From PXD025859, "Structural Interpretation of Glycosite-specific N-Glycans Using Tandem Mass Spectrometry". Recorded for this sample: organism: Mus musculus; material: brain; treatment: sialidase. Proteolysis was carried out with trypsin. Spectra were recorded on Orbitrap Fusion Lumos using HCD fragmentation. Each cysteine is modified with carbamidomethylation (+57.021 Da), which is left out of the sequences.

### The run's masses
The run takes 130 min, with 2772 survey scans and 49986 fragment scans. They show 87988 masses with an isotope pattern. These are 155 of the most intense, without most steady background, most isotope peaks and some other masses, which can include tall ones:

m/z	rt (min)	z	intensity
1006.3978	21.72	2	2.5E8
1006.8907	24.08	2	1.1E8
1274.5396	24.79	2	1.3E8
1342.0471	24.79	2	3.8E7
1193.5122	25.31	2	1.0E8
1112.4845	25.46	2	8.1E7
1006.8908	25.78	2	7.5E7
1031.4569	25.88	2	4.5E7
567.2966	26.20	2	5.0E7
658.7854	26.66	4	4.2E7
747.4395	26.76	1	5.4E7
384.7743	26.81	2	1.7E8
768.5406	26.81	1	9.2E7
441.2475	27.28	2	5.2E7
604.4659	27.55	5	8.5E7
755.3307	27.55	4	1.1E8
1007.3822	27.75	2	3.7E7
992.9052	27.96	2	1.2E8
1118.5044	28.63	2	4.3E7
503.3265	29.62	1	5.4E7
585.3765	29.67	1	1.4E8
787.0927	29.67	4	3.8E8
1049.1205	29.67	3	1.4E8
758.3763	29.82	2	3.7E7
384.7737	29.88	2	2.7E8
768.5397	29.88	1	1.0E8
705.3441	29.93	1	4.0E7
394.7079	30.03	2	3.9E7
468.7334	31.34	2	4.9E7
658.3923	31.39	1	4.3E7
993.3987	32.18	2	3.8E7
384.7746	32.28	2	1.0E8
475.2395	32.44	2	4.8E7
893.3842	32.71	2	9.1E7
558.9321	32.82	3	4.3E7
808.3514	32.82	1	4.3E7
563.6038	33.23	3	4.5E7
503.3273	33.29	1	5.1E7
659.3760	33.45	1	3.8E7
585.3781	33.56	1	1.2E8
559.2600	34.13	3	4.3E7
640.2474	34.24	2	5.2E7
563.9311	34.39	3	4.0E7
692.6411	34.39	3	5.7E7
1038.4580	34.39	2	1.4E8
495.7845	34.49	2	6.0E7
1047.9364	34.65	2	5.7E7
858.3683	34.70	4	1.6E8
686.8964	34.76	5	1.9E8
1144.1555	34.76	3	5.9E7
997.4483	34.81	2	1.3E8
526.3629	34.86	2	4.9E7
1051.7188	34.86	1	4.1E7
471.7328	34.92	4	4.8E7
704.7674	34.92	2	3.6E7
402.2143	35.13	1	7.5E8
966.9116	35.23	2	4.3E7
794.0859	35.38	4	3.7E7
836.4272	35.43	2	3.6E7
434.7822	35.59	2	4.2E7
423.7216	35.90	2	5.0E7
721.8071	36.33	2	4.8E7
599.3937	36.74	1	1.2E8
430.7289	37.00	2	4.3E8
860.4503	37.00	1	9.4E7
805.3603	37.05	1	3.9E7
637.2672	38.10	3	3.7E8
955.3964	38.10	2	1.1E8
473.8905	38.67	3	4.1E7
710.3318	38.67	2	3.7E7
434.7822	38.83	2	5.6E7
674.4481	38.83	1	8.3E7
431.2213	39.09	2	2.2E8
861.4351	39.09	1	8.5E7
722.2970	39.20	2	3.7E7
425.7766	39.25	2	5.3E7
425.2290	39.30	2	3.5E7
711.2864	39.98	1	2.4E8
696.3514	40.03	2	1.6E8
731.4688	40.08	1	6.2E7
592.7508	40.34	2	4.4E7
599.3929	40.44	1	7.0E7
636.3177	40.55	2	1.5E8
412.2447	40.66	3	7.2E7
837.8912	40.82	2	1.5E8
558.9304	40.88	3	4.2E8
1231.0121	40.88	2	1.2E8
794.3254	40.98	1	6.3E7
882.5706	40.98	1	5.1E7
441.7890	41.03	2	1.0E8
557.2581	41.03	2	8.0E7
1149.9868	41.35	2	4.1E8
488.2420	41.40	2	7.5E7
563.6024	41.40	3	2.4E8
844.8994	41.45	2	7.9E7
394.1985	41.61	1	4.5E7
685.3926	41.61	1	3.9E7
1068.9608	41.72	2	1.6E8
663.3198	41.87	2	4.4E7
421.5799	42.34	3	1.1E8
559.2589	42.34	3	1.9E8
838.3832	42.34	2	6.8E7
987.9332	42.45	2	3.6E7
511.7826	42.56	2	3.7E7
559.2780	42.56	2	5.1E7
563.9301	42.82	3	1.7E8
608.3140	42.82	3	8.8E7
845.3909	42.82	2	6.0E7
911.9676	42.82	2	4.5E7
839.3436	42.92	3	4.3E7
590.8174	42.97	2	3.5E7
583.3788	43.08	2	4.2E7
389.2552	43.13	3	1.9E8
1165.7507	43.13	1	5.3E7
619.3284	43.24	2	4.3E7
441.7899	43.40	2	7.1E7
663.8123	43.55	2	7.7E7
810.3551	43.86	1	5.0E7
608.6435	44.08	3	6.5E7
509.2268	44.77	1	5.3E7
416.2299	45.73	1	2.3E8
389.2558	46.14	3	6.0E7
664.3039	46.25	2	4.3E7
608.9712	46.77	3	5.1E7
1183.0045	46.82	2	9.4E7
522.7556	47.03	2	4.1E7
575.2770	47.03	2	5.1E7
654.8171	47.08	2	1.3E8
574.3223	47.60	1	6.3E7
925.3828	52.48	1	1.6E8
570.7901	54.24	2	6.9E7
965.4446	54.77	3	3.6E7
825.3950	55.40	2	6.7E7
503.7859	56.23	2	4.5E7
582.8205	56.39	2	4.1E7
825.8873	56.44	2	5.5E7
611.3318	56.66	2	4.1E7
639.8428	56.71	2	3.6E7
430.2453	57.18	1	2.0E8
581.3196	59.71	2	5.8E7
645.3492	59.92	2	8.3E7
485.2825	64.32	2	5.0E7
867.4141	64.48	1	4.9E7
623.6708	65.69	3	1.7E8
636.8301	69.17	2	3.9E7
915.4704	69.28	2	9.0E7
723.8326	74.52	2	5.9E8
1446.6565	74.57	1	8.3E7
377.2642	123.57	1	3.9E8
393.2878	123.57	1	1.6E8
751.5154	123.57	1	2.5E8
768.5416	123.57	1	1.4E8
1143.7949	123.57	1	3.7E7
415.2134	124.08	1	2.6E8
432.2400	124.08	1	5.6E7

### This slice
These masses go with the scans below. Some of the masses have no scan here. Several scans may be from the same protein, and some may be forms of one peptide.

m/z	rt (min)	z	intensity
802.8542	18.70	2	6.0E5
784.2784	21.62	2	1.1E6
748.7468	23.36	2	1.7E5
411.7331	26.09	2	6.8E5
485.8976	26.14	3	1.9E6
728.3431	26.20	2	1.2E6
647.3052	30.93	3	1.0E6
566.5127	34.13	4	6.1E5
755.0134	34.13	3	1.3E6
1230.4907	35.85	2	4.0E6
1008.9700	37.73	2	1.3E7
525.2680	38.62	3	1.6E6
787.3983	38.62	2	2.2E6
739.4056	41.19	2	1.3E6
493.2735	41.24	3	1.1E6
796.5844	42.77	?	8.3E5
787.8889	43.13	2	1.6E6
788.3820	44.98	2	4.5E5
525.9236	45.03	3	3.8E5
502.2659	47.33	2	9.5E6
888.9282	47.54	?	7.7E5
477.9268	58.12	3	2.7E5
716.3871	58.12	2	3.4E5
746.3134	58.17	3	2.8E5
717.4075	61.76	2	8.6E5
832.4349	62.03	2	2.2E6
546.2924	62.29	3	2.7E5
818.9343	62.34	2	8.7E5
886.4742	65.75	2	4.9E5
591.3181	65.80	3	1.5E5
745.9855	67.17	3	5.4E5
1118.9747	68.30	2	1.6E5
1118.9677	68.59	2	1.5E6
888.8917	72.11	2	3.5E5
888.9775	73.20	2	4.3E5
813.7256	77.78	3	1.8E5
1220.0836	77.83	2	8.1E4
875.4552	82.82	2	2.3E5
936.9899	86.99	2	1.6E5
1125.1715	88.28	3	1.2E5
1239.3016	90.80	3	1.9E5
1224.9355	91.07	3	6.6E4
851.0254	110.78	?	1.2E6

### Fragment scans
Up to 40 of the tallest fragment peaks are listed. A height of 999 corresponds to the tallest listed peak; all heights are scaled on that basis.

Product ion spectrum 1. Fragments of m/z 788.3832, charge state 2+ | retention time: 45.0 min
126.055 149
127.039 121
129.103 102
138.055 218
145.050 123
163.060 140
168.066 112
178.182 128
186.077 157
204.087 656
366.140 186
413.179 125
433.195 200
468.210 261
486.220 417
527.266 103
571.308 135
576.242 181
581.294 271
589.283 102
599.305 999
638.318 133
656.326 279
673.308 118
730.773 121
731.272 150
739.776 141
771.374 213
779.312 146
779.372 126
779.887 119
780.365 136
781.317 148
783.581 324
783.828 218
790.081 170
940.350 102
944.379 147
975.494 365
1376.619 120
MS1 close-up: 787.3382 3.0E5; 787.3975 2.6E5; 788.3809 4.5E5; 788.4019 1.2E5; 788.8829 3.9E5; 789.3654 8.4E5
Annotation: 1376.619 -> y11; 779.372 -> p-H2O^2
Assignment: AKEEQ[Deamidated]ELQ[Deamidated]DIQSR
Probability: 0.15
Not ruled out: AKEEQELQ[Deamidated]DIQ[Deamidated]SR, 0.10; AKEEQ[Deamidated]ELQDIQ[Deamidated]SR, 0.10
From: Neuronal membrane glycoprotein M6-b (Gpm6b, P35803), if the peptide is right

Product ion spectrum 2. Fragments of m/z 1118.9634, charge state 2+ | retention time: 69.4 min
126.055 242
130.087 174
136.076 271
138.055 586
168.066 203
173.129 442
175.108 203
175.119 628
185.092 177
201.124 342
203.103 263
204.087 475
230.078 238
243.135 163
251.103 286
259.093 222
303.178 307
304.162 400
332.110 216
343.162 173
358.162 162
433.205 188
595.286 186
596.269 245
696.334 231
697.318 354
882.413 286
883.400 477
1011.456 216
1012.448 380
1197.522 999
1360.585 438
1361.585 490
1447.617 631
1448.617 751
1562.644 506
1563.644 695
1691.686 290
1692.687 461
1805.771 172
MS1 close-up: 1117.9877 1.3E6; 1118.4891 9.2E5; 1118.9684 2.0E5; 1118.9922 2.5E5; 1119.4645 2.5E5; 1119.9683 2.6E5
Annotation: 175.119 -> y1; 304.162 -> y2; 433.205 -> y3; 596.269 -> y4; 697.318 -> y5; 883.400 -> y6; 1012.448 -> y7; 1197.522 -> y9; 1360.585 -> y10; 1447.617 -> y11; 1562.644 -> y12; 1691.686 -> y13; 203.103 -> b2; 185.092 -> b2-H2O; 175.108 -> a2; 243.135 -> internal LE; 251.103 -> internal SY; 259.093 -> internal EQ[Deamidated]; 332.110 -> internal TN[Deamidated]D; 358.162 -> internal DLE; 136.076 -> Y immonium; 1361.585 -> y10 iso1; 1448.617 -> y11 iso1; 1563.644 -> y12 iso1; 1692.687 -> y13 iso1
Assignment: TTN[Deamidated]DLEDSYGQEWTYEQ[Deamidated]R
Probability: 0.85
From: Sodium/potassium-transporting ATPase subunit alpha-2 (Atp1a2, Q6PIE5)

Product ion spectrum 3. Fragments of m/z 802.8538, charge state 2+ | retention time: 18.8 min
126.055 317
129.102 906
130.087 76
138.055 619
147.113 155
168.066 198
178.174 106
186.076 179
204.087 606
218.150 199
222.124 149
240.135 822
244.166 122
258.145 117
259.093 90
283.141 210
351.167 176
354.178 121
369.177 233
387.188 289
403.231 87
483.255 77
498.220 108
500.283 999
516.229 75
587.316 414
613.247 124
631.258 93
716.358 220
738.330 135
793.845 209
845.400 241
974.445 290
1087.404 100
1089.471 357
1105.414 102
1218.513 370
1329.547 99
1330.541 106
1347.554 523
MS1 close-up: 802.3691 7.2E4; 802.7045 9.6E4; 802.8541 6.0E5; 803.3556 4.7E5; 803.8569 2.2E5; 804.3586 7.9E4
Annotation: 147.113 -> y1; 218.150 -> y2; 403.231 -> y4; 500.283 -> y5; 587.316 -> y6; 716.358 -> y7; 845.400 -> y8; 974.445 -> y9; 1089.471 -> y10; 1218.513 -> y11; 1347.554 -> y12; 738.330 -> y13^2; 258.145 -> b2; 387.188 -> b3; 516.229 -> b4; 631.258 -> b5; 1105.414 -> b9; 129.102 -> y1-H2O; 130.087 -> y1-NH3; 483.255 -> y5-NH3; 1329.547 -> y12-H2O; 1330.541 -> y12-NH3; 240.135 -> b2-H2O; 369.177 -> b3-H2O; 498.220 -> b4-H2O; 613.247 -> b5-H2O; 1087.404 -> b9-H2O; 793.845 -> p-H2O^2; 259.093 -> internal EE; 283.141 -> internal PGQ; 354.178 -> internal PGQA
Assignment: EKEEDEEESPGQAK
Probability: 0.99
From: Calreticulin (Calr, P14211)

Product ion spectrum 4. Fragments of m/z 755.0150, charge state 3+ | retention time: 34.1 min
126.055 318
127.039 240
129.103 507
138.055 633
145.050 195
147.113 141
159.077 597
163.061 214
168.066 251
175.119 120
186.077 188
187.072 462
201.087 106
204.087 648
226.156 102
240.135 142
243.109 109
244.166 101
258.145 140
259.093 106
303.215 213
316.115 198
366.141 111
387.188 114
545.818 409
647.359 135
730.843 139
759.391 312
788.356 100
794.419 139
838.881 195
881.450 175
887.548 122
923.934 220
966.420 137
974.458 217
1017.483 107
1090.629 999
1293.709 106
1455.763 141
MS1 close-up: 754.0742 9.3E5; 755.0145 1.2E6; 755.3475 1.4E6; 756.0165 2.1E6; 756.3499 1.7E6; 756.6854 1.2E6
Annotation: 175.119 -> y1; 303.215 -> y2; 794.419 -> y7; 881.450 -> y8; 243.109 -> b2
Assignment: NQIHEADTTEDQSGATFDKR
Probability: 0.90
From: Sodium/potassium-transporting ATPase subunit alpha-2 (Atp1a2, Q6PIE5)

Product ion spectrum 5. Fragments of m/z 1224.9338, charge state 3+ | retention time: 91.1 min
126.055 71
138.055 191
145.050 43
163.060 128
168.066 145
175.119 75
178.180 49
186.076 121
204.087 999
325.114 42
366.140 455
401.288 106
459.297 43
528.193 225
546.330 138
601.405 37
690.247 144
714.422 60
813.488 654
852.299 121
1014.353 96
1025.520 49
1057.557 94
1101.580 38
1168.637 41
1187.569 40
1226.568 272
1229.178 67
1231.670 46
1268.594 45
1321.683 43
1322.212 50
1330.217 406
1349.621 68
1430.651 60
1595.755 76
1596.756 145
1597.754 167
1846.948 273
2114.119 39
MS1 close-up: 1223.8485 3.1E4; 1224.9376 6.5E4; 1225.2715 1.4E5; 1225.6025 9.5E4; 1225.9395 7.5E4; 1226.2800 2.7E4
Annotation: none made
Assignment: none found

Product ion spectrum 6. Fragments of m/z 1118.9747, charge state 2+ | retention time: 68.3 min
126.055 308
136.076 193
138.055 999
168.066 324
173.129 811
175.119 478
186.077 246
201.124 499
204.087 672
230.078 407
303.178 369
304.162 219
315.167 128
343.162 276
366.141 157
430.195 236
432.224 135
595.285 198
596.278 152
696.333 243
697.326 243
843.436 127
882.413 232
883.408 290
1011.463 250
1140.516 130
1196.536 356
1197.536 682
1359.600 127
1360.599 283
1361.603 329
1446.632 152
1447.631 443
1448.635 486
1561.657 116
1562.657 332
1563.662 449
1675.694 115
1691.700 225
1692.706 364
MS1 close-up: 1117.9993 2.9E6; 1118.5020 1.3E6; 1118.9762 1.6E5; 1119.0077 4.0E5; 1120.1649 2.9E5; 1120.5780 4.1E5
Annotation: 175.119 -> y1; 303.178 -> y2; 432.224 -> y3; 595.285 -> y4; 696.333 -> y5; 882.413 -> y6; 1011.463 -> y7; 1140.516 -> y8; 1197.536 -> y9; 1360.599 -> y10; 1447.631 -> y11; 1562.657 -> y12; 1691.700 -> y13; 343.162 -> internal NDL; 136.076 -> Y immonium; 1361.603 -> y10 iso1; 1448.635 -> y11 iso1; 1563.662 -> y12 iso1; 1692.706 -> y13 iso1
Assignment: TTNDLEDSYGQ[Deamidated]EWTYEQR picked at isotope +1
Probability: 0.85
From: Sodium/potassium-transporting ATPase subunit alpha-2 (Atp1a2, Q6PIE5)

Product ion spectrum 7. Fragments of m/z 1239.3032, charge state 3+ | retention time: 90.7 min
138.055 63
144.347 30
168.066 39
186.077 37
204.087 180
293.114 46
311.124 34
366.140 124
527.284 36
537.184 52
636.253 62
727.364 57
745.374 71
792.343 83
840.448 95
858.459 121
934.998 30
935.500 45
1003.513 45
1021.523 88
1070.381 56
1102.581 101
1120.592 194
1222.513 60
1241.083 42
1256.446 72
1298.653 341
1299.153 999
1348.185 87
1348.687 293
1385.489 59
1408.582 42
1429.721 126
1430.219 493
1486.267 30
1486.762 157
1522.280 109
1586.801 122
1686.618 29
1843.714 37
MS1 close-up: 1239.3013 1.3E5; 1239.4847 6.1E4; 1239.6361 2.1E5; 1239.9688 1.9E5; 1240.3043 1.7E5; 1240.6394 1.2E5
Annotation: 934.998 -> y18^2; 1298.653 -> y25^2; 1348.185 -> y26^2; 1429.721 -> y27^2; 1486.267 -> y28^2; 745.374 -> b8; 858.459 -> b9; 1021.523 -> b10; 1120.592 -> b11; 527.284 -> b6-H2O; 727.364 -> b8-H2O; 840.448 -> b9-H2O; 1003.513 -> b10-H2O; 1102.581 -> b11-H2O; 935.500 -> y18^2 iso1; 1299.153 -> y25^2 iso1
Assignment: GSITSVQ[Deamidated]AIYVPADDLTDPAPATTFAHLDATTVLSR
Probability: 0.50
From: ATP synthase F(1) complex catalytic subunit beta, mitochondrial (Atp5f1b, P56480), if the peptide is right

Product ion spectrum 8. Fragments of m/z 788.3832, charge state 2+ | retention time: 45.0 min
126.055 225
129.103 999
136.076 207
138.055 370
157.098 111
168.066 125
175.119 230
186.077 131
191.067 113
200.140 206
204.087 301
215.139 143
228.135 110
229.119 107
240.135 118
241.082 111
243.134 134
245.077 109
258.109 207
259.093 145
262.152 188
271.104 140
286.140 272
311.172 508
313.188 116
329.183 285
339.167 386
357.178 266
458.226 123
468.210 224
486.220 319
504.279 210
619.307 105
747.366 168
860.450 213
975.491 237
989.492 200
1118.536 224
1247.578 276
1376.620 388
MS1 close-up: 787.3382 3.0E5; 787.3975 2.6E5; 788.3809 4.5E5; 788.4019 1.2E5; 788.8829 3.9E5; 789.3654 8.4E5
Annotation: 175.119 -> y1; 262.152 -> y2; 504.279 -> y4; 619.307 -> y5; 747.366 -> y6; 860.450 -> y7; 989.492 -> y8; 1118.536 -> y9; 1247.578 -> y10; 1376.620 -> y11; 200.140 -> b2; 329.183 -> b3; 458.226 -> b4; 311.172 -> b3-H2O; 357.178 -> internal LQD; 486.220 -> internal ELQD
Assignment: AKEEQ[Deamidated]ELQDIQ[Deamidated]SR
Probability: 0.99
From: Neuronal membrane glycoprotein M6-b (Gpm6b, P35803)

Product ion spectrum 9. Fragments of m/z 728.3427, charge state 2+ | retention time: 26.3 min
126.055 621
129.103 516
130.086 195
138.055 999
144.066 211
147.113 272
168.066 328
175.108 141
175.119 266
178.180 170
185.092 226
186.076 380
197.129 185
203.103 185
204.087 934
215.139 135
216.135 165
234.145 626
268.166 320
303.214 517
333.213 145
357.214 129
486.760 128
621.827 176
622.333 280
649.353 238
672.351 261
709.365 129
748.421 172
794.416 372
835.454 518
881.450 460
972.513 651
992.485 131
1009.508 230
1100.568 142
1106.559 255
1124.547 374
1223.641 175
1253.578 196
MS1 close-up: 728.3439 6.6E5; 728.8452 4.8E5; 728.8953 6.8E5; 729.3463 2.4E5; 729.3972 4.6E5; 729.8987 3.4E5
Against scan 4, the neutral mass is about 807.35 Da lighter. The peaks in common include that scan's y1, y2, y7 and y8.
Annotation: 175.119 -> y1; 303.214 -> y2; 794.416 -> y7; 881.450 -> y8; 1009.508 -> y9; 1253.578 -> y11; 203.103 -> b2; 992.485 -> y9-NH3; 185.092 -> b2-H2O; 175.108 -> a2
Assignment: TTEDQSGATFDKR
Probability: 0.99
From: Sodium/potassium-transporting ATPase subunit alpha-2 (Atp1a2, Q6PIE5)

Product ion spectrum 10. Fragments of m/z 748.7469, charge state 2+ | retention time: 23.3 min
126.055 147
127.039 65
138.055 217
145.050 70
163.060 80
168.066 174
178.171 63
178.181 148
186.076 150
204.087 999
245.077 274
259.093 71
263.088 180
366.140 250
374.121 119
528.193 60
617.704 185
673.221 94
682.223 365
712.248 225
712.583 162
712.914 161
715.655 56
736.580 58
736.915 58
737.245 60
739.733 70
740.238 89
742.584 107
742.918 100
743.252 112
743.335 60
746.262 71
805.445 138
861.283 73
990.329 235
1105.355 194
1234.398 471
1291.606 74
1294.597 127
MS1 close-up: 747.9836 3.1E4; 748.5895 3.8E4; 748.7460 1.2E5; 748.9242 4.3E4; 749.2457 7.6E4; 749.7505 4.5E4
Annotation: 263.088 -> y2; 245.077 -> b2; 746.262 -> b6; 861.283 -> b7; 990.329 -> b8; 1105.355 -> b9; 1234.398 -> b10; 617.704 -> b10^2; 374.121 -> y3-H2O; 739.733 -> p-H2O^2; 740.238 -> p-H2O^2 iso1
Assignment: EDDDDRDEDEDE
Probability: 0.99
From: Calreticulin (Calr, P14211)

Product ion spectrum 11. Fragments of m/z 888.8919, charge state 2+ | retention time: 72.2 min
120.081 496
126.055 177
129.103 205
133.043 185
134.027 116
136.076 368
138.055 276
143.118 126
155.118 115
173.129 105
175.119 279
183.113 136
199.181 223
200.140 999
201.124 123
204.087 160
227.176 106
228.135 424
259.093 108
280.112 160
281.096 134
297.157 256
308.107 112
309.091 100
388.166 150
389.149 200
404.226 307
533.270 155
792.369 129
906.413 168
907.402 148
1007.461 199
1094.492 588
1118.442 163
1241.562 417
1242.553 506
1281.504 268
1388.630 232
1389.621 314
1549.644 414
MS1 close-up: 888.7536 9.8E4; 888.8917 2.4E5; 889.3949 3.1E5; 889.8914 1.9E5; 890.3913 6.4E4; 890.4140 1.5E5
Annotation: none made
Assignment: unknown

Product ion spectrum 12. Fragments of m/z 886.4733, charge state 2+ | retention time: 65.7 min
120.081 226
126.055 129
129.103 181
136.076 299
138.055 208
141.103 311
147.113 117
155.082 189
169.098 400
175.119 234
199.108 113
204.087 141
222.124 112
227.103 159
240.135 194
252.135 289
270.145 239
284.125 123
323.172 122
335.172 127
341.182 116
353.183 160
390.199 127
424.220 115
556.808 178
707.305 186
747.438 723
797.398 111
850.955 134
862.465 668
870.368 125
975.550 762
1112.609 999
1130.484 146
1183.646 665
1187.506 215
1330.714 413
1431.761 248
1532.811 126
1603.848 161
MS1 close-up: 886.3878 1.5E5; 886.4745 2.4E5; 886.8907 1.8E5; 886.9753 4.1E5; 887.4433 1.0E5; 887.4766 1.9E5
Annotation: 175.119 -> y1; 747.438 -> y7; 862.465 -> y8; 975.550 -> y9; 1112.609 -> y10; 556.808 -> y10^2; 1183.646 -> y11; 1330.714 -> y12; 1431.761 -> y13; 1532.811 -> y14; 1603.848 -> y15; 850.955 -> y16^2; 169.098 -> b2; 240.135 -> b3; 341.182 -> b4; 797.398 -> b8; 222.124 -> b3-H2O; 323.172 -> b4-H2O; 424.220 -> b5-H2O; 390.199 -> b8-H2O^2; 141.103 -> a2; 252.135 -> internal PAT-H2O; 270.145 -> internal PAT; 120.081 -> F immonium
Assignment: APATTFAHLDATTVLSR
Probability: 0.99
From: ATP synthase F(1) complex catalytic subunit beta, mitochondrial (Atp5f1b, P56480)

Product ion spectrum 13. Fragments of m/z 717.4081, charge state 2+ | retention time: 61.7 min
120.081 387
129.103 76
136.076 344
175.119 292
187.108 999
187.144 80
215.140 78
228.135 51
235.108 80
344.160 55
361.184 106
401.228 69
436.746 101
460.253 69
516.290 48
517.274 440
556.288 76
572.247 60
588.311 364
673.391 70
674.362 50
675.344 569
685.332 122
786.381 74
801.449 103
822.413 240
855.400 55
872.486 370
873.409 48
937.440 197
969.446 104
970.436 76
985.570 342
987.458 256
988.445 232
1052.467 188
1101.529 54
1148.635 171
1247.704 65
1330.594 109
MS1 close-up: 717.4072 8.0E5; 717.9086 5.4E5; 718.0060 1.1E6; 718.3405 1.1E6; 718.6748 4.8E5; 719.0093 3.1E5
Annotation: 187.108 -> y2; 673.391 -> b7; 801.449 -> b8; 401.228 -> b8^2; 872.486 -> b9; 436.746 -> b9^2; 985.570 -> b10; 1148.635 -> b11; 1247.704 -> b12; 136.076 -> Y immonium
Assignment: KGSITSVQAIYVPA
Probability: 0.90
From: ATP synthase F(1) complex catalytic subunit beta, mitochondrial (Atp5f1b, P56480)

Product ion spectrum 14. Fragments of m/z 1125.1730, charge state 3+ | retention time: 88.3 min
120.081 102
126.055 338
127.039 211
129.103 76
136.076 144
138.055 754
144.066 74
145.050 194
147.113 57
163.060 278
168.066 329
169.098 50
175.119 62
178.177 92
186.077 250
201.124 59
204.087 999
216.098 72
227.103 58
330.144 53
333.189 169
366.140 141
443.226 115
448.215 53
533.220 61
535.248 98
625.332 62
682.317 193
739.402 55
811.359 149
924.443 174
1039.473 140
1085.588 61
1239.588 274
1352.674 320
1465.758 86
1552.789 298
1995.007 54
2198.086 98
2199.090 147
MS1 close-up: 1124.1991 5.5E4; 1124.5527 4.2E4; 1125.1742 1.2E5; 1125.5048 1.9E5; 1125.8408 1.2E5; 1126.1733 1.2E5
Annotation: 175.119 -> y1; 333.189 -> y3; 448.215 -> y4; 535.248 -> y5; 682.317 -> y6; 811.359 -> y7; 924.443 -> y8; 1039.473 -> y9; 1239.588 -> y11; 1352.674 -> y12; 1465.758 -> y13; 1552.789 -> y14; 216.098 -> b2; 330.144 -> b3; 443.226 -> b4; 625.332 -> b6-H2O; 739.402 -> b7-NH3; 138.055 -> HexNAc fragment; 144.066 -> HexNAc fragment; 168.066 -> HexNAc-2H2O; 186.077 -> HexNAc-H2O; 204.087 -> HexNAc; 366.140 -> HexHexNAc; 1995.007 -> Y0; 2198.086 -> Y1; 201.124 -> internal IS; 120.081 -> F immonium; 2199.090 -> Y1 iso1
Assignment: TNNISILLSDLEFSDTGR carrying about 1379 Da of N-glycan of unsettled composition
Probability: 0.90
From: Sodium channel regulatory subunit beta-4 (Scn4b, Q7M729)

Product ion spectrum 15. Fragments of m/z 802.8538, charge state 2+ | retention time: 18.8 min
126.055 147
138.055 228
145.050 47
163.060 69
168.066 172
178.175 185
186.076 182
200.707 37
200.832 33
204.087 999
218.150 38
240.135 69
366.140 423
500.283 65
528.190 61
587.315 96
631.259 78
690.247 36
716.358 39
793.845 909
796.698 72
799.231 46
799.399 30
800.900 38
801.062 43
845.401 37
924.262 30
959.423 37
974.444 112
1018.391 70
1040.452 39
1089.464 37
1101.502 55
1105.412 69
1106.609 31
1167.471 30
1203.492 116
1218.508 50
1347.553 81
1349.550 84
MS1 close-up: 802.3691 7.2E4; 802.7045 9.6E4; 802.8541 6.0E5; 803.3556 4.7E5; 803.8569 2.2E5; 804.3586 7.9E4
The same precursor as scan 3 and at about the same time. Shared peaks include scan 3's y5, y6, y7, y8, y9, y10, y11 and y12.
Annotation: 218.150 -> y2; 500.283 -> y5; 587.315 -> y6; 716.358 -> y7; 845.401 -> y8; 974.444 -> y9; 1089.464 -> y10; 1218.508 -> y11; 1347.553 -> y12; 631.259 -> b5; 1018.391 -> b8; 1105.412 -> b9; 240.135 -> b2-H2O; 793.845 -> p-H2O^2
Assignment: EKEEDEEESPGQAK
Probability: 0.99
From: Calreticulin (Calr, P14211)

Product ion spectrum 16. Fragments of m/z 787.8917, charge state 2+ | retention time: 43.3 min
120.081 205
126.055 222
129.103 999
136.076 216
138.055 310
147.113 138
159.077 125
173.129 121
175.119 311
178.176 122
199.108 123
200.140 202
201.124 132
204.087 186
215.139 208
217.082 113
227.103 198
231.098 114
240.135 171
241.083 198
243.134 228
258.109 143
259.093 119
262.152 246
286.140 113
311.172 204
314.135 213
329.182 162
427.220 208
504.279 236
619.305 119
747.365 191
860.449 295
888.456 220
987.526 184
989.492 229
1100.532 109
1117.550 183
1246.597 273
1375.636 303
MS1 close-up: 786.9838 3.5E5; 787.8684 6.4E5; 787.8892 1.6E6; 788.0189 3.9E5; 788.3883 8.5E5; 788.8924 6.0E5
Relative to scan 8, this peptide measures about 0.98 Da lighter. Shared peaks include scan 8's b3, y1, y2, y4, y5, y6, y7 and y8. Shifted by that mass: scan 8's y9 to 1117.550, y10 to 1246.597, y11 to 1375.636.
Annotation: 175.119 -> y1; 262.152 -> y2; 504.279 -> y4; 619.305 -> y5; 747.365 -> y6; 860.449 -> y7; 989.492 -> y8; 1117.550 -> y9; 1246.597 -> y10; 1375.636 -> y11; 200.140 -> b2; 329.182 -> b3; 1100.532 -> y9-NH3; 311.172 -> b3-H2O
Assignment: AKEEQELQDIQ[Deamidated]SR
Probability: 0.98
From: Neuronal membrane glycoprotein M6-b (Gpm6b, P35803)

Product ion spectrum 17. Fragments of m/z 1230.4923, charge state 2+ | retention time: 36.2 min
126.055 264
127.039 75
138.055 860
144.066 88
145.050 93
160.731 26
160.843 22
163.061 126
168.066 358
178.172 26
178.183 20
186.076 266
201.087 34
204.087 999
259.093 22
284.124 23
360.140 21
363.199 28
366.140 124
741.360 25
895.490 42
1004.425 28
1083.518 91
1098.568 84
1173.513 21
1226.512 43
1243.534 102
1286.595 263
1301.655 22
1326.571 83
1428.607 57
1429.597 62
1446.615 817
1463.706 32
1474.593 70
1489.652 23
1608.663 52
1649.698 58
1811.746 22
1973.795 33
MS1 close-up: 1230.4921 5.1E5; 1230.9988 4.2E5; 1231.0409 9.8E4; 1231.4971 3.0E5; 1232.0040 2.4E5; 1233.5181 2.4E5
Annotation: none made
Assignment: no confident match

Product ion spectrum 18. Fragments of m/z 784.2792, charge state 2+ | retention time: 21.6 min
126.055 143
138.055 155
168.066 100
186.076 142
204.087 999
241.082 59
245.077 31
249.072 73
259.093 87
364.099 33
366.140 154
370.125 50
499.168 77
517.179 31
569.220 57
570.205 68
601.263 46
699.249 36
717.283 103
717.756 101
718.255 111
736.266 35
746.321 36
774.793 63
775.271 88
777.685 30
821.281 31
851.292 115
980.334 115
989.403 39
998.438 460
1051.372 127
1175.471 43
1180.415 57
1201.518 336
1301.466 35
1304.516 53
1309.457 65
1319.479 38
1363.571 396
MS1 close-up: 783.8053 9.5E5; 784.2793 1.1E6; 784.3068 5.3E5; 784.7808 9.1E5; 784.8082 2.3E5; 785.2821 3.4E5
Annotation: 249.072 -> y2; 364.099 -> y3; 736.266 -> y6; 851.292 -> y7; 980.334 -> y8; 1051.372 -> y9; 1180.415 -> y10; 1309.457 -> y11; 259.093 -> b2; 517.179 -> b4; 1319.479 -> b11; 717.756 -> b12^2; 718.255 -> y6-H2O; 241.082 -> b2-H2O; 370.125 -> b3-H2O; 499.168 -> b4-H2O; 570.205 -> b5-H2O; 699.249 -> b6-H2O; 1301.466 -> b11-H2O; 775.271 -> p-H2O^2
Assignment: EEEEAEDKEDDDD
Probability: 0.99
From: Calreticulin (Calr, P14211)

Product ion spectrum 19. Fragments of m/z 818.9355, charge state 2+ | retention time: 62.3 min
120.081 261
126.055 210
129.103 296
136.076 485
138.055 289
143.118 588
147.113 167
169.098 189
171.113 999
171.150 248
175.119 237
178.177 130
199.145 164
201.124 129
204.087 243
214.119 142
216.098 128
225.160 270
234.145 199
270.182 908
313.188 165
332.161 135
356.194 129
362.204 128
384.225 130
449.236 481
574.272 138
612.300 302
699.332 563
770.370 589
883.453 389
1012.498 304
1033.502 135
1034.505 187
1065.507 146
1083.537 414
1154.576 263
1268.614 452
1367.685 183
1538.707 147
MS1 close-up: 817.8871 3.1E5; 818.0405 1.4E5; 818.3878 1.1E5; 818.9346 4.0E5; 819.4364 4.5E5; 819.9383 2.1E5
Annotation: 147.113 -> y1; 234.145 -> y2; 362.204 -> y3; 449.236 -> y4; 612.300 -> y5; 699.332 -> y6; 770.370 -> y7; 883.453 -> y8; 1012.498 -> y9; 1083.537 -> y10; 1154.576 -> y11; 1268.614 -> y12; 1367.685 -> y13; 171.113 -> b2; 270.182 -> b3; 129.103 -> y1-H2O; 143.118 -> a2; 171.150 -> internal VV-CO; 199.145 -> internal VV; 214.119 -> internal VN; 216.098 -> internal SQ; 313.188 -> internal VVN; 356.194 -> internal VNAA; 384.225 -> internal VVNA; 136.076 -> Y immonium
Assignment: AVVVNAAQ[Deamidated]LASYSQSK
Probability: 0.99
From: Mitochondrial 2-oxoglutarate/malate carrier protein (Slc25a11, Q9CR62)

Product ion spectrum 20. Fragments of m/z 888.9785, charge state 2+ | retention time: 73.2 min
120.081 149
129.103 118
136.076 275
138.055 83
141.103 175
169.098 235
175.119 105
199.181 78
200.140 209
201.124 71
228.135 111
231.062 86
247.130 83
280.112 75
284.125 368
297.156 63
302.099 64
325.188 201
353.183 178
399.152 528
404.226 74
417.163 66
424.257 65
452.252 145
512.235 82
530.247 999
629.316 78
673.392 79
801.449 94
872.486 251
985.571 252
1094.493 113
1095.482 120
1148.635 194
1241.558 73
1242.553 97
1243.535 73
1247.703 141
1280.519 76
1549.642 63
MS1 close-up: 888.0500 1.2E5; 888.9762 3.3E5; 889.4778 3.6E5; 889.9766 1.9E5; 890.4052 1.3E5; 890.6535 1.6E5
Relative to scan 13, the neutral mass is about 343.14 Da heavier. Shared peaks include that scan's b7, b8, b9, b10, b11 and b12. Shifted by that mass: that scan's y2 to 530.247 (y5 here).
Annotation: 247.130 -> y2; 530.247 -> y5; 629.316 -> y6; 673.392 -> b7; 801.449 -> b8; 872.486 -> b9; 985.571 -> b10; 1148.635 -> b11; 1247.703 -> b12; 512.235 -> y5-H2O; 169.098 -> b2-NH3; 200.140 -> internal VQ-CO; 201.124 -> internal SI; 228.135 -> internal VQ; 231.062 -> internal DD; 284.125 -> internal PAD; 302.099 -> internal ADD; 399.152 -> internal PADD; 136.076 -> Y immonium
Assignment: KGSITSVQAIYVPADDL
Probability: 0.90
From: ATP synthase F(1) complex catalytic subunit beta, mitochondrial (Atp5f1b, P56480)

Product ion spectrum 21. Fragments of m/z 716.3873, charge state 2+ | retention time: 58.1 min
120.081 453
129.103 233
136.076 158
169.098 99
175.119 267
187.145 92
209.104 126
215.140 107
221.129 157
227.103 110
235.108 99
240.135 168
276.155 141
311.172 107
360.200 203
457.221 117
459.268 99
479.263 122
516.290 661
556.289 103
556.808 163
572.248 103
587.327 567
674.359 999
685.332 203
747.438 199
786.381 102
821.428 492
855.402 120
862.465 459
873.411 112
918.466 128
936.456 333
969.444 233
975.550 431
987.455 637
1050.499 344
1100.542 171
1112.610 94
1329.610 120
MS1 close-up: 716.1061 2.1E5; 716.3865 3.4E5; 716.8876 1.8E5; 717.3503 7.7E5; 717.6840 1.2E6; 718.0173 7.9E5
Relative to scan 12, the neutral mass is about 340.17 Da lighter. Shared peaks include scan 12's y1, y7, y8, y9, y10 and y10^2. Moved by the same mass: scan 12's b8 to 457.221 (b4 here).
Annotation: 175.119 -> y1; 747.438 -> y7; 862.465 -> y8; 975.550 -> y9; 1112.610 -> y10; 556.808 -> y10^2; 457.221 -> b4; 685.332 -> b6; 221.129 -> a2; 120.081 -> F immonium
Assignment: TFAHLDATTVLSR
Probability: 0.90
From: ATP synthase F(1) complex catalytic subunit beta, mitochondrial (Atp5f1b, P56480)

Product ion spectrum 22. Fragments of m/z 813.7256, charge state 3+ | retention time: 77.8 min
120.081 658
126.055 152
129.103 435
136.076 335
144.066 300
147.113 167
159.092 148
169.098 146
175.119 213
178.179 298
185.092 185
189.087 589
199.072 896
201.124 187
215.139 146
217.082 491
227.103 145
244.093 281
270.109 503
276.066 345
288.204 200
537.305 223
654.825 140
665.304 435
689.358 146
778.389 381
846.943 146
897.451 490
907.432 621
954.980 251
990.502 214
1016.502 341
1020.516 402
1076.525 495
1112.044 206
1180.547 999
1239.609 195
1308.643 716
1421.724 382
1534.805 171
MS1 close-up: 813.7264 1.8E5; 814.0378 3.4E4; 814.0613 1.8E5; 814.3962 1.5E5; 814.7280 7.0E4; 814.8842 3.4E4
Annotation: 175.119 -> y1; 665.304 -> y6; 778.389 -> y7; 907.432 -> y8; 1020.516 -> y9; 1180.547 -> y10; 1308.643 -> y11; 654.825 -> y11^2; 1421.724 -> y12; 1534.805 -> y13; 846.943 -> y15^2; 954.980 -> y17^2; 990.502 -> y18^2; 1076.525 -> y20^2; 1112.044 -> y21^2; 217.082 -> b2; 199.072 -> b2-H2O; 270.109 -> b3-H2O; 189.087 -> a2; 201.124 -> internal LS; 244.093 -> internal AGD
Assignment: DTAGDASESALLKCIELSCGSVR
Probability: 0.99
From: Sodium/potassium-transporting ATPase subunit alpha-2 (Atp1a2, Q6PIE5)

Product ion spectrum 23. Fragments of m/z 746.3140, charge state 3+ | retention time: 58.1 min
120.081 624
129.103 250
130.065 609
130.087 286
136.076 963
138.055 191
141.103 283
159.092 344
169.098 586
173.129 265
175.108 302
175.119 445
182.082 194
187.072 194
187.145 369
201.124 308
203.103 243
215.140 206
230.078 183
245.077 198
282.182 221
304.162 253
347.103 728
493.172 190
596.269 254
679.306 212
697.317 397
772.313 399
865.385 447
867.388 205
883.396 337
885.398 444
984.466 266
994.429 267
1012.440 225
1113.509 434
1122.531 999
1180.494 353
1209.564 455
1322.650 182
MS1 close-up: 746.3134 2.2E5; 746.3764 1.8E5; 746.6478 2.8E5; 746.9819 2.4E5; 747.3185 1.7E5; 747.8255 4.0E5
Annotation: 175.119 -> y1; 304.162 -> y2; 596.269 -> y4; 697.317 -> y5; 883.396 -> y6; 1012.440 -> y7; 203.103 -> b2; 679.306 -> y5-H2O; 865.385 -> y6-H2O; 994.429 -> y7-H2O; 1180.494 -> y9-NH3; 175.108 -> a2; 136.076 -> Y immonium; 159.092 -> W immonium
Assignment: TTN[Deamidated]DLEDSYGQEWTYEQ[Deamidated]R
Probability: 0.45
Not ruled out: TTNDLEDSYGQ[Deamidated]EWTYEQ[Deamidated]R, 0.25; TTNDLEDSYGQEWTYEQ[Deamidated]R picked at isotope +1, 0.10
From: Sodium/potassium-transporting ATPase subunit alpha-2 (Atp1a2, Q6PIE5), if the peptide is right

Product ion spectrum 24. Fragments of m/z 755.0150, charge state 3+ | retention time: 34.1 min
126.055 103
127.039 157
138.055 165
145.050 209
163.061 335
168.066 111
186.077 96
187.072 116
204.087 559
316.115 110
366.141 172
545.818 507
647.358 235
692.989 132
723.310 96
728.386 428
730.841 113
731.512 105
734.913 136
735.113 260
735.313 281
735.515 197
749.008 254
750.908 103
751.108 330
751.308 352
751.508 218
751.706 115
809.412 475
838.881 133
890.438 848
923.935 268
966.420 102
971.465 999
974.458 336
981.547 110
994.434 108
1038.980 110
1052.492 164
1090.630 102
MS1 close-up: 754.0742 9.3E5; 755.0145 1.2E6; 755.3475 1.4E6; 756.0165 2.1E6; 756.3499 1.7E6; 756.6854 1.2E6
Annotation: 735.313 -> b13^2; 749.008 -> p-H2O^3
Assignment: NQIHEADTTEDQSGATFDKR
Probability: 0.35
From: Sodium/potassium-transporting ATPase subunit alpha-2 (Atp1a2, Q6PIE5), if the peptide is right

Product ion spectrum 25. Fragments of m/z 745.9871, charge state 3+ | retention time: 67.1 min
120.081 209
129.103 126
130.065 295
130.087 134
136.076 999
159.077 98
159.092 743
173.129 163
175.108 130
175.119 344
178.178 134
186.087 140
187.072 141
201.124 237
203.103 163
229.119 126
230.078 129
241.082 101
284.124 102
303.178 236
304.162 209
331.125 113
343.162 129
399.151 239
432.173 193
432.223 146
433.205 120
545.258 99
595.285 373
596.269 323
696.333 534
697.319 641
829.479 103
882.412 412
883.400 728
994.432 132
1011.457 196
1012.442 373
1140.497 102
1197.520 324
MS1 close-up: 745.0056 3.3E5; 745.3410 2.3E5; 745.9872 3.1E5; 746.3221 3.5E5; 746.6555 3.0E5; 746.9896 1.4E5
Compared with scan 2, this peptide measures about 0.97 Da lighter. Shared peaks include that scan's y1, y2, y3, y4, y5, y6, y7 and y9.
Annotation: 175.119 -> y1; 304.162 -> y2; 433.205 -> y3; 596.269 -> y4; 697.319 -> y5; 883.400 -> y6; 1012.442 -> y7; 1140.497 -> y8; 1197.520 -> y9; 203.103 -> b2; 432.173 -> b4; 545.258 -> b5; 994.432 -> y7-H2O; 175.108 -> a2; 186.087 -> internal GQ; 201.124 -> internal DL-CO; 229.119 -> internal DL; 230.078 -> internal ND; 331.125 -> internal TND; 343.162 -> internal NDL; 136.076 -> Y immonium; 159.092 -> W immonium
Assignment: TTNDLEDSYGQEWTYEQ[Deamidated]R
Probability: 0.55
Not ruled out: TTNDLEDSYGQ[Deamidated]EWTYEQR, 0.35
From: Sodium/potassium-transporting ATPase subunit alpha-2 (Atp1a2, Q6PIE5)

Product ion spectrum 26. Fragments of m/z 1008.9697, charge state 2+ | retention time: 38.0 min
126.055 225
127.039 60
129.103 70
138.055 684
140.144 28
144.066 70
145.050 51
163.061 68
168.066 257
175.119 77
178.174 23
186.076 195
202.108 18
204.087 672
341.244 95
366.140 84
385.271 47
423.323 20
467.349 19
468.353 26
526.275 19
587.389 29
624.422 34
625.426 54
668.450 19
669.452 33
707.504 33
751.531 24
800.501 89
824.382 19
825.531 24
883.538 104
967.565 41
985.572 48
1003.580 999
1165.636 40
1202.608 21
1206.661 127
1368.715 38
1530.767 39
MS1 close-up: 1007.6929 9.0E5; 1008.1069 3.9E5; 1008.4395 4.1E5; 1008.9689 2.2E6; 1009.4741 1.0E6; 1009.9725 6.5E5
Annotation: 175.119 -> y1; 587.389 -> y5; 668.450 -> y6-H2O; 138.055 -> HexNAc fragment; 144.066 -> HexNAc fragment; 168.066 -> HexNAc-2H2O; 186.076 -> HexNAc-H2O; 204.087 -> HexNAc; 366.140 -> HexHexNAc; 800.501 -> Y0; 1003.580 -> Y1; 1206.661 -> Y2; 1368.715 -> Y3; 1530.767 -> Y4
Assignment: N[Glycan:HexNAc2Hex5]VTVVLR
Probability: 0.90
From: Lysosome-associated membrane glycoprotein 1 (Lamp1, P11438)

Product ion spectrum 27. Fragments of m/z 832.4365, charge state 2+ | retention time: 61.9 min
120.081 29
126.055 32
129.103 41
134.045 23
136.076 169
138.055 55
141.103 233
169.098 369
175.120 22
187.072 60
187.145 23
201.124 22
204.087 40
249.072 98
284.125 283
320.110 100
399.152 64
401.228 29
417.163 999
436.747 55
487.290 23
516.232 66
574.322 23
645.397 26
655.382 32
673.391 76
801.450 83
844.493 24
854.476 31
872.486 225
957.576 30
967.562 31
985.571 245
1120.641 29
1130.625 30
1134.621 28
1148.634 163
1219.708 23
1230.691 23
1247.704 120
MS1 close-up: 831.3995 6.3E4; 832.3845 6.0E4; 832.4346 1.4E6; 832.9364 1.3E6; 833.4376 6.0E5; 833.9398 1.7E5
Compared with scan 20, this peptide measures about 113.08 Da lighter. The peaks in common include that scan's b7, b8, b9, b10, b11 and b12. Shifted by that mass: scan 20's y2 to 134.045 (y1 here), y5 to 417.163 (y4 here), y6 to 516.232 (y5 here).
Annotation: 134.045 -> y1; 249.072 -> y2; 320.110 -> y3; 417.163 -> y4; 516.232 -> y5; 487.290 -> b5; 574.322 -> b6; 673.391 -> b7; 801.450 -> b8; 401.228 -> b8^2; 872.486 -> b9; 436.747 -> b9^2; 985.571 -> b10; 1148.634 -> b11; 1247.704 -> b12; 399.152 -> y4-H2O; 169.098 -> b2-NH3; 655.382 -> b7-H2O; 854.476 -> b9-H2O; 967.562 -> b10-H2O; 1130.625 -> b11-H2O; 645.397 -> a7; 844.493 -> a9; 957.576 -> a10; 1120.641 -> a11; 1219.708 -> a12; 187.072 -> internal AD; 201.124 -> internal SI; 284.125 -> internal PAD; 136.076 -> Y immonium
Assignment: KGSITSVQAIYVPADD
Probability: 0.99
From: ATP synthase F(1) complex catalytic subunit beta, mitochondrial (Atp5f1b, P56480)

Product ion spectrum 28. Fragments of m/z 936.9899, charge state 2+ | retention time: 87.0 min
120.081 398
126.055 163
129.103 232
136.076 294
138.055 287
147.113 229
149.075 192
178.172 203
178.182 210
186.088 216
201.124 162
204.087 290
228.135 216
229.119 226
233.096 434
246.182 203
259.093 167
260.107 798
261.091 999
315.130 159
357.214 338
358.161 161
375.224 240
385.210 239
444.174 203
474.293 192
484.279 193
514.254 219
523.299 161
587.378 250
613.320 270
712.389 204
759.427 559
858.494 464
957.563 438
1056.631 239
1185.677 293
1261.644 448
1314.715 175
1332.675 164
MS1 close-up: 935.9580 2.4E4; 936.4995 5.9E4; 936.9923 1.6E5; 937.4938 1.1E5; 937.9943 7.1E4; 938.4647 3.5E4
Annotation: 147.113 -> y1; 246.182 -> y2; 375.224 -> y3; 474.293 -> y4; 587.378 -> y5; 759.427 -> y7; 858.494 -> y8; 957.563 -> y9; 1056.631 -> y10; 1185.677 -> y11; 1314.715 -> y12; 261.091 -> b2; 129.103 -> y1-H2O; 357.214 -> y3-H2O; 233.096 -> a2; 186.088 -> internal NA; 201.124 -> internal EV-CO; 228.135 -> internal LN; 229.119 -> internal EV; 259.093 -> internal EE; 315.130 -> internal NAE; 358.161 -> internal EEV; 385.210 -> internal VGDL; 444.174 -> internal NAEE
Assignment: MQ[Deamidated]LNAEEVVVGDLVEVK
Probability: 0.50
Not ruled out: MQLN[Deamidated]AEEVVVGDLVEVK, 0.25; MQIN[Deamidated]AEEVVVGDLVEVK, 0.25
From: Sodium/potassium-transporting ATPase subunit alpha-2 (Atp1a2, Q6PIE5) (or a close relative)

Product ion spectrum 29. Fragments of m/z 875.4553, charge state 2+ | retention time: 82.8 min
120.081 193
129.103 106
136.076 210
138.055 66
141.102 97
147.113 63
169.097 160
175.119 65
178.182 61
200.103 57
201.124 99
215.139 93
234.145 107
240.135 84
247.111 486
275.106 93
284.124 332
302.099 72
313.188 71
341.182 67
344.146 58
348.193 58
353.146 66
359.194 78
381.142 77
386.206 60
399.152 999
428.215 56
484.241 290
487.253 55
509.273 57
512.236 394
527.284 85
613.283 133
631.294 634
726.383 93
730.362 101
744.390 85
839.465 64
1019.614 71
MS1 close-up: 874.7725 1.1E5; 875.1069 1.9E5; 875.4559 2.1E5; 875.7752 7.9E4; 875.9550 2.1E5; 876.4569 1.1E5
Annotation: 631.294 -> y6; 730.362 -> y7; 359.194 -> b4; 744.390 -> b8; 215.139 -> y2-H2O; 613.283 -> y6-H2O; 240.135 -> b3-H2O; 341.182 -> b4-H2O; 428.215 -> b5-H2O; 527.284 -> b6-H2O; 726.383 -> b8-H2O; 839.465 -> b9-H2O; 284.124 -> internal PAD; 302.099 -> internal ADD; 313.188 -> internal QAI; 344.146 -> internal DDL; 348.193 -> internal AIY; 386.206 -> internal SVQA; 399.152 -> internal PADD; 512.236 -> internal PADDL; 136.076 -> Y immonium
Assignment: GSITSVQAIYVPADDLT
Probability: 0.90
From: ATP synthase F(1) complex catalytic subunit beta, mitochondrial (Atp5f1b, P56480)

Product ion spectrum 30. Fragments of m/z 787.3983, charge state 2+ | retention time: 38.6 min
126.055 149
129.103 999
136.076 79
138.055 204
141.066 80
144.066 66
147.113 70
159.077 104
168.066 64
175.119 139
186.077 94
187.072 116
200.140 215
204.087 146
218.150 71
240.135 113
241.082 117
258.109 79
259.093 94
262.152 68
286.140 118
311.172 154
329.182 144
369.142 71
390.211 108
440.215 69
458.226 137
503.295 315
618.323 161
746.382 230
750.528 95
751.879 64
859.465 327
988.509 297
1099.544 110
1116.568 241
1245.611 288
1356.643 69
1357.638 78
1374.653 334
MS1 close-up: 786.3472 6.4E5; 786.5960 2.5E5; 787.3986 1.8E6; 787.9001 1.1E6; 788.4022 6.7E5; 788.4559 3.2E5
Compared with scan 16, this peptide measures about 0.99 Da lighter. Recurring here: scan 16's b2, b3, y1 and y2. Shifted by that mass: scan 16's y4 to 503.295, y5 to 618.323, y6 to 746.382, y7 to 859.465, y8 to 988.509.
Annotation: 175.119 -> y1; 262.152 -> y2; 390.211 -> y3; 503.295 -> y4; 618.323 -> y5; 746.382 -> y6; 859.465 -> y7; 988.509 -> y8; 1116.568 -> y9; 1245.611 -> y10; 1374.653 -> y11; 751.879 -> y12^2; 200.140 -> b2; 329.182 -> b3; 458.226 -> b4; 1099.544 -> y9-NH3; 1356.643 -> y11-H2O; 1357.638 -> y11-NH3; 311.172 -> b3-H2O; 440.215 -> b4-H2O; 241.082 -> internal EE-H2O; 258.109 -> internal EQ; 259.093 -> internal EE
Assignment: AKEEQELQDIQSR
Probability: 0.99
From: Neuronal membrane glycoprotein M6-b (Gpm6b, P35803)

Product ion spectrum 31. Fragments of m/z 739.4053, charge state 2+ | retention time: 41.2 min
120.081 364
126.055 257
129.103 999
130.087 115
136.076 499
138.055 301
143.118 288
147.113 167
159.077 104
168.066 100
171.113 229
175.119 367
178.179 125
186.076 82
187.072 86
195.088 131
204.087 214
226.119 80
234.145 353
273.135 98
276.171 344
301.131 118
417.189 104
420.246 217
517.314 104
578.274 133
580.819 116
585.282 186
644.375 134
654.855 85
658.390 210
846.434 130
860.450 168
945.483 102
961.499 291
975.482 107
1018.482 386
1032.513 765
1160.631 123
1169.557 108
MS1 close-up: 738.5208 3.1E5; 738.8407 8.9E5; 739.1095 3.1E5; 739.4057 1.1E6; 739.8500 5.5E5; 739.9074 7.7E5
Annotation: 147.113 -> y1; 234.145 -> y2; 420.246 -> y4; 961.499 -> y9; 1160.631 -> y11; 580.819 -> y11^2; 171.113 -> b2; 517.314 -> b5; 945.483 -> b9; 129.103 -> y1-H2O; 130.087 -> y1-NH3; 143.118 -> a2; 120.081 -> F immonium
Assignment: AVFKAGQENISVSK
Probability: 0.99
From: Sodium/potassium-transporting ATPase subunit alpha-2 (Atp1a2, Q6PIE5)

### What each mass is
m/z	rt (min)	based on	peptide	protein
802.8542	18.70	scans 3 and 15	EKEEDEEESPGQAK	Calr
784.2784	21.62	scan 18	EEEEAEDKEDDDD	Calr
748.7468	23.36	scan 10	EDDDDRDEDEDE	Calr
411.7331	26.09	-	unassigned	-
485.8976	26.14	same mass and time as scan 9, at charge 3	TTEDQSGATFDKR	Atp1a2
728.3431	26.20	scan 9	TTEDQSGATFDKR	Atp1a2
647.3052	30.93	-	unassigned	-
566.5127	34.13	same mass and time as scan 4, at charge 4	NQIHEADTTEDQSGATFDKR	Atp1a2
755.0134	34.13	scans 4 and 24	NQIHEADTTEDQSGATFDKR	Atp1a2
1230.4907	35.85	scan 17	unassigned	-
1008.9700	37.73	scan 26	N[Glycan:HexNAc2Hex5]VTVVLR	Lamp1
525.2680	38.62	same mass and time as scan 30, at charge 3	AKEEQELQDIQSR	Gpm6b
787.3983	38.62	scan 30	AKEEQELQDIQSR	Gpm6b
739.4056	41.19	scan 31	AVFKAGQENISVSK	Atp1a2
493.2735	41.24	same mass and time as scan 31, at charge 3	AVFKAGQENISVSK	Atp1a2
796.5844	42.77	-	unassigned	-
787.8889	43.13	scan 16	AKEEQELQDIQ[Deamidated]SR	Gpm6b
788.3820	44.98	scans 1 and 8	AKEEQ[Deamidated]ELQDIQ[Deamidated]SR	Gpm6b
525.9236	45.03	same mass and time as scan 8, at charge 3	AKEEQ[Deamidated]ELQDIQ[Deamidated]SR	Gpm6b
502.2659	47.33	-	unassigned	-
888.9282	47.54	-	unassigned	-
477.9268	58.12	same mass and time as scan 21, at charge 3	TFAHLDATTVLSR	Atp5f1b
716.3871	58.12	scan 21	TFAHLDATTVLSR	Atp5f1b
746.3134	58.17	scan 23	TTN[Deamidated]DLEDSYGQEWTYEQ[Deamidated]R (only a guess)	Atp1a2, if the peptide is right
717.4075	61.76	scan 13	KGSITSVQAIYVPA	Atp5f1b
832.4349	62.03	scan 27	KGSITSVQAIYVPADD	Atp5f1b
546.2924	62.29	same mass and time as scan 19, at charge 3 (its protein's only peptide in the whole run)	AVVVNAAQ[Deamidated]LASYSQSK	Slc25a11 (rests on one peptide)
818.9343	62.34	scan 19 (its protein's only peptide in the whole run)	AVVVNAAQ[Deamidated]LASYSQSK	Slc25a11 (rests on one peptide)
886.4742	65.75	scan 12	APATTFAHLDATTVLSR	Atp5f1b
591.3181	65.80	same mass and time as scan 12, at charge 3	APATTFAHLDATTVLSR	Atp5f1b
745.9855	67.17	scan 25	TTNDLEDSYGQEWTYEQ[Deamidated]R (site uncertain)	Atp1a2
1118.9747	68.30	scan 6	TTNDLEDSYGQ[Deamidated]EWTYEQR picked at isotope +1	Atp1a2
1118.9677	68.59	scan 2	TTN[Deamidated]DLEDSYGQEWTYEQ[Deamidated]R	Atp1a2
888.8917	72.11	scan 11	unassigned	-
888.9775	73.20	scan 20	KGSITSVQAIYVPADDL	Atp5f1b
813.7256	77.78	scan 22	DTAGDASESALLKCIELSCGSVR	Atp1a2
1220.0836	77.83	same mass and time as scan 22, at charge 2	DTAGDASESALLKCIELSCGSVR	Atp1a2
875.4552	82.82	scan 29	GSITSVQAIYVPADDLT	Atp5f1b
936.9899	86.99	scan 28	MQ[Deamidated]LNAEEVVVGDLVEVK (site uncertain)	Atp1a2 (or a close relative)
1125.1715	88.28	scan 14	TNNISILLSDLEFSDTGR carrying about 1379 Da of N-glycan of unsettled composition	Scn4b
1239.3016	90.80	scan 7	GSITSVQ[Deamidated]AIYVPADDLTDPAPATTFAHLDATTVLSR (uncertain)	Atp5f1b, if the peptide is right
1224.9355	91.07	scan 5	unassigned	-
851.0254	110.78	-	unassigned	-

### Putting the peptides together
- Scans 2, 4, 6, 9, 22, 25, 28 and 31: 6 peptides of Sodium/potassium-transporting ATPase subunit alpha-2 (Atp1a2, Q6PIE5). These scans cover residues 176-192, 393-412, 429-442, 444-466 and 891-908 of its 1020 residues. 1 of the peptides could also come from a close relative. Scans 23 and 24 may belong here too.
- Scans 3, 10, 15 and 18: 3 peptides of Calreticulin (Calr, P14211). These scans cover residues 378-397 and 400-413 of its 416 residues.
- Scans 12, 13, 20, 21, 27 and 29: 6 peptides of ATP synthase F(1) complex catalytic subunit beta, mitochondrial (Atp5f1b, P56480). These scans cover residues 351-368 and 371-387 of its 529 residues. Scan 7 may belong here too.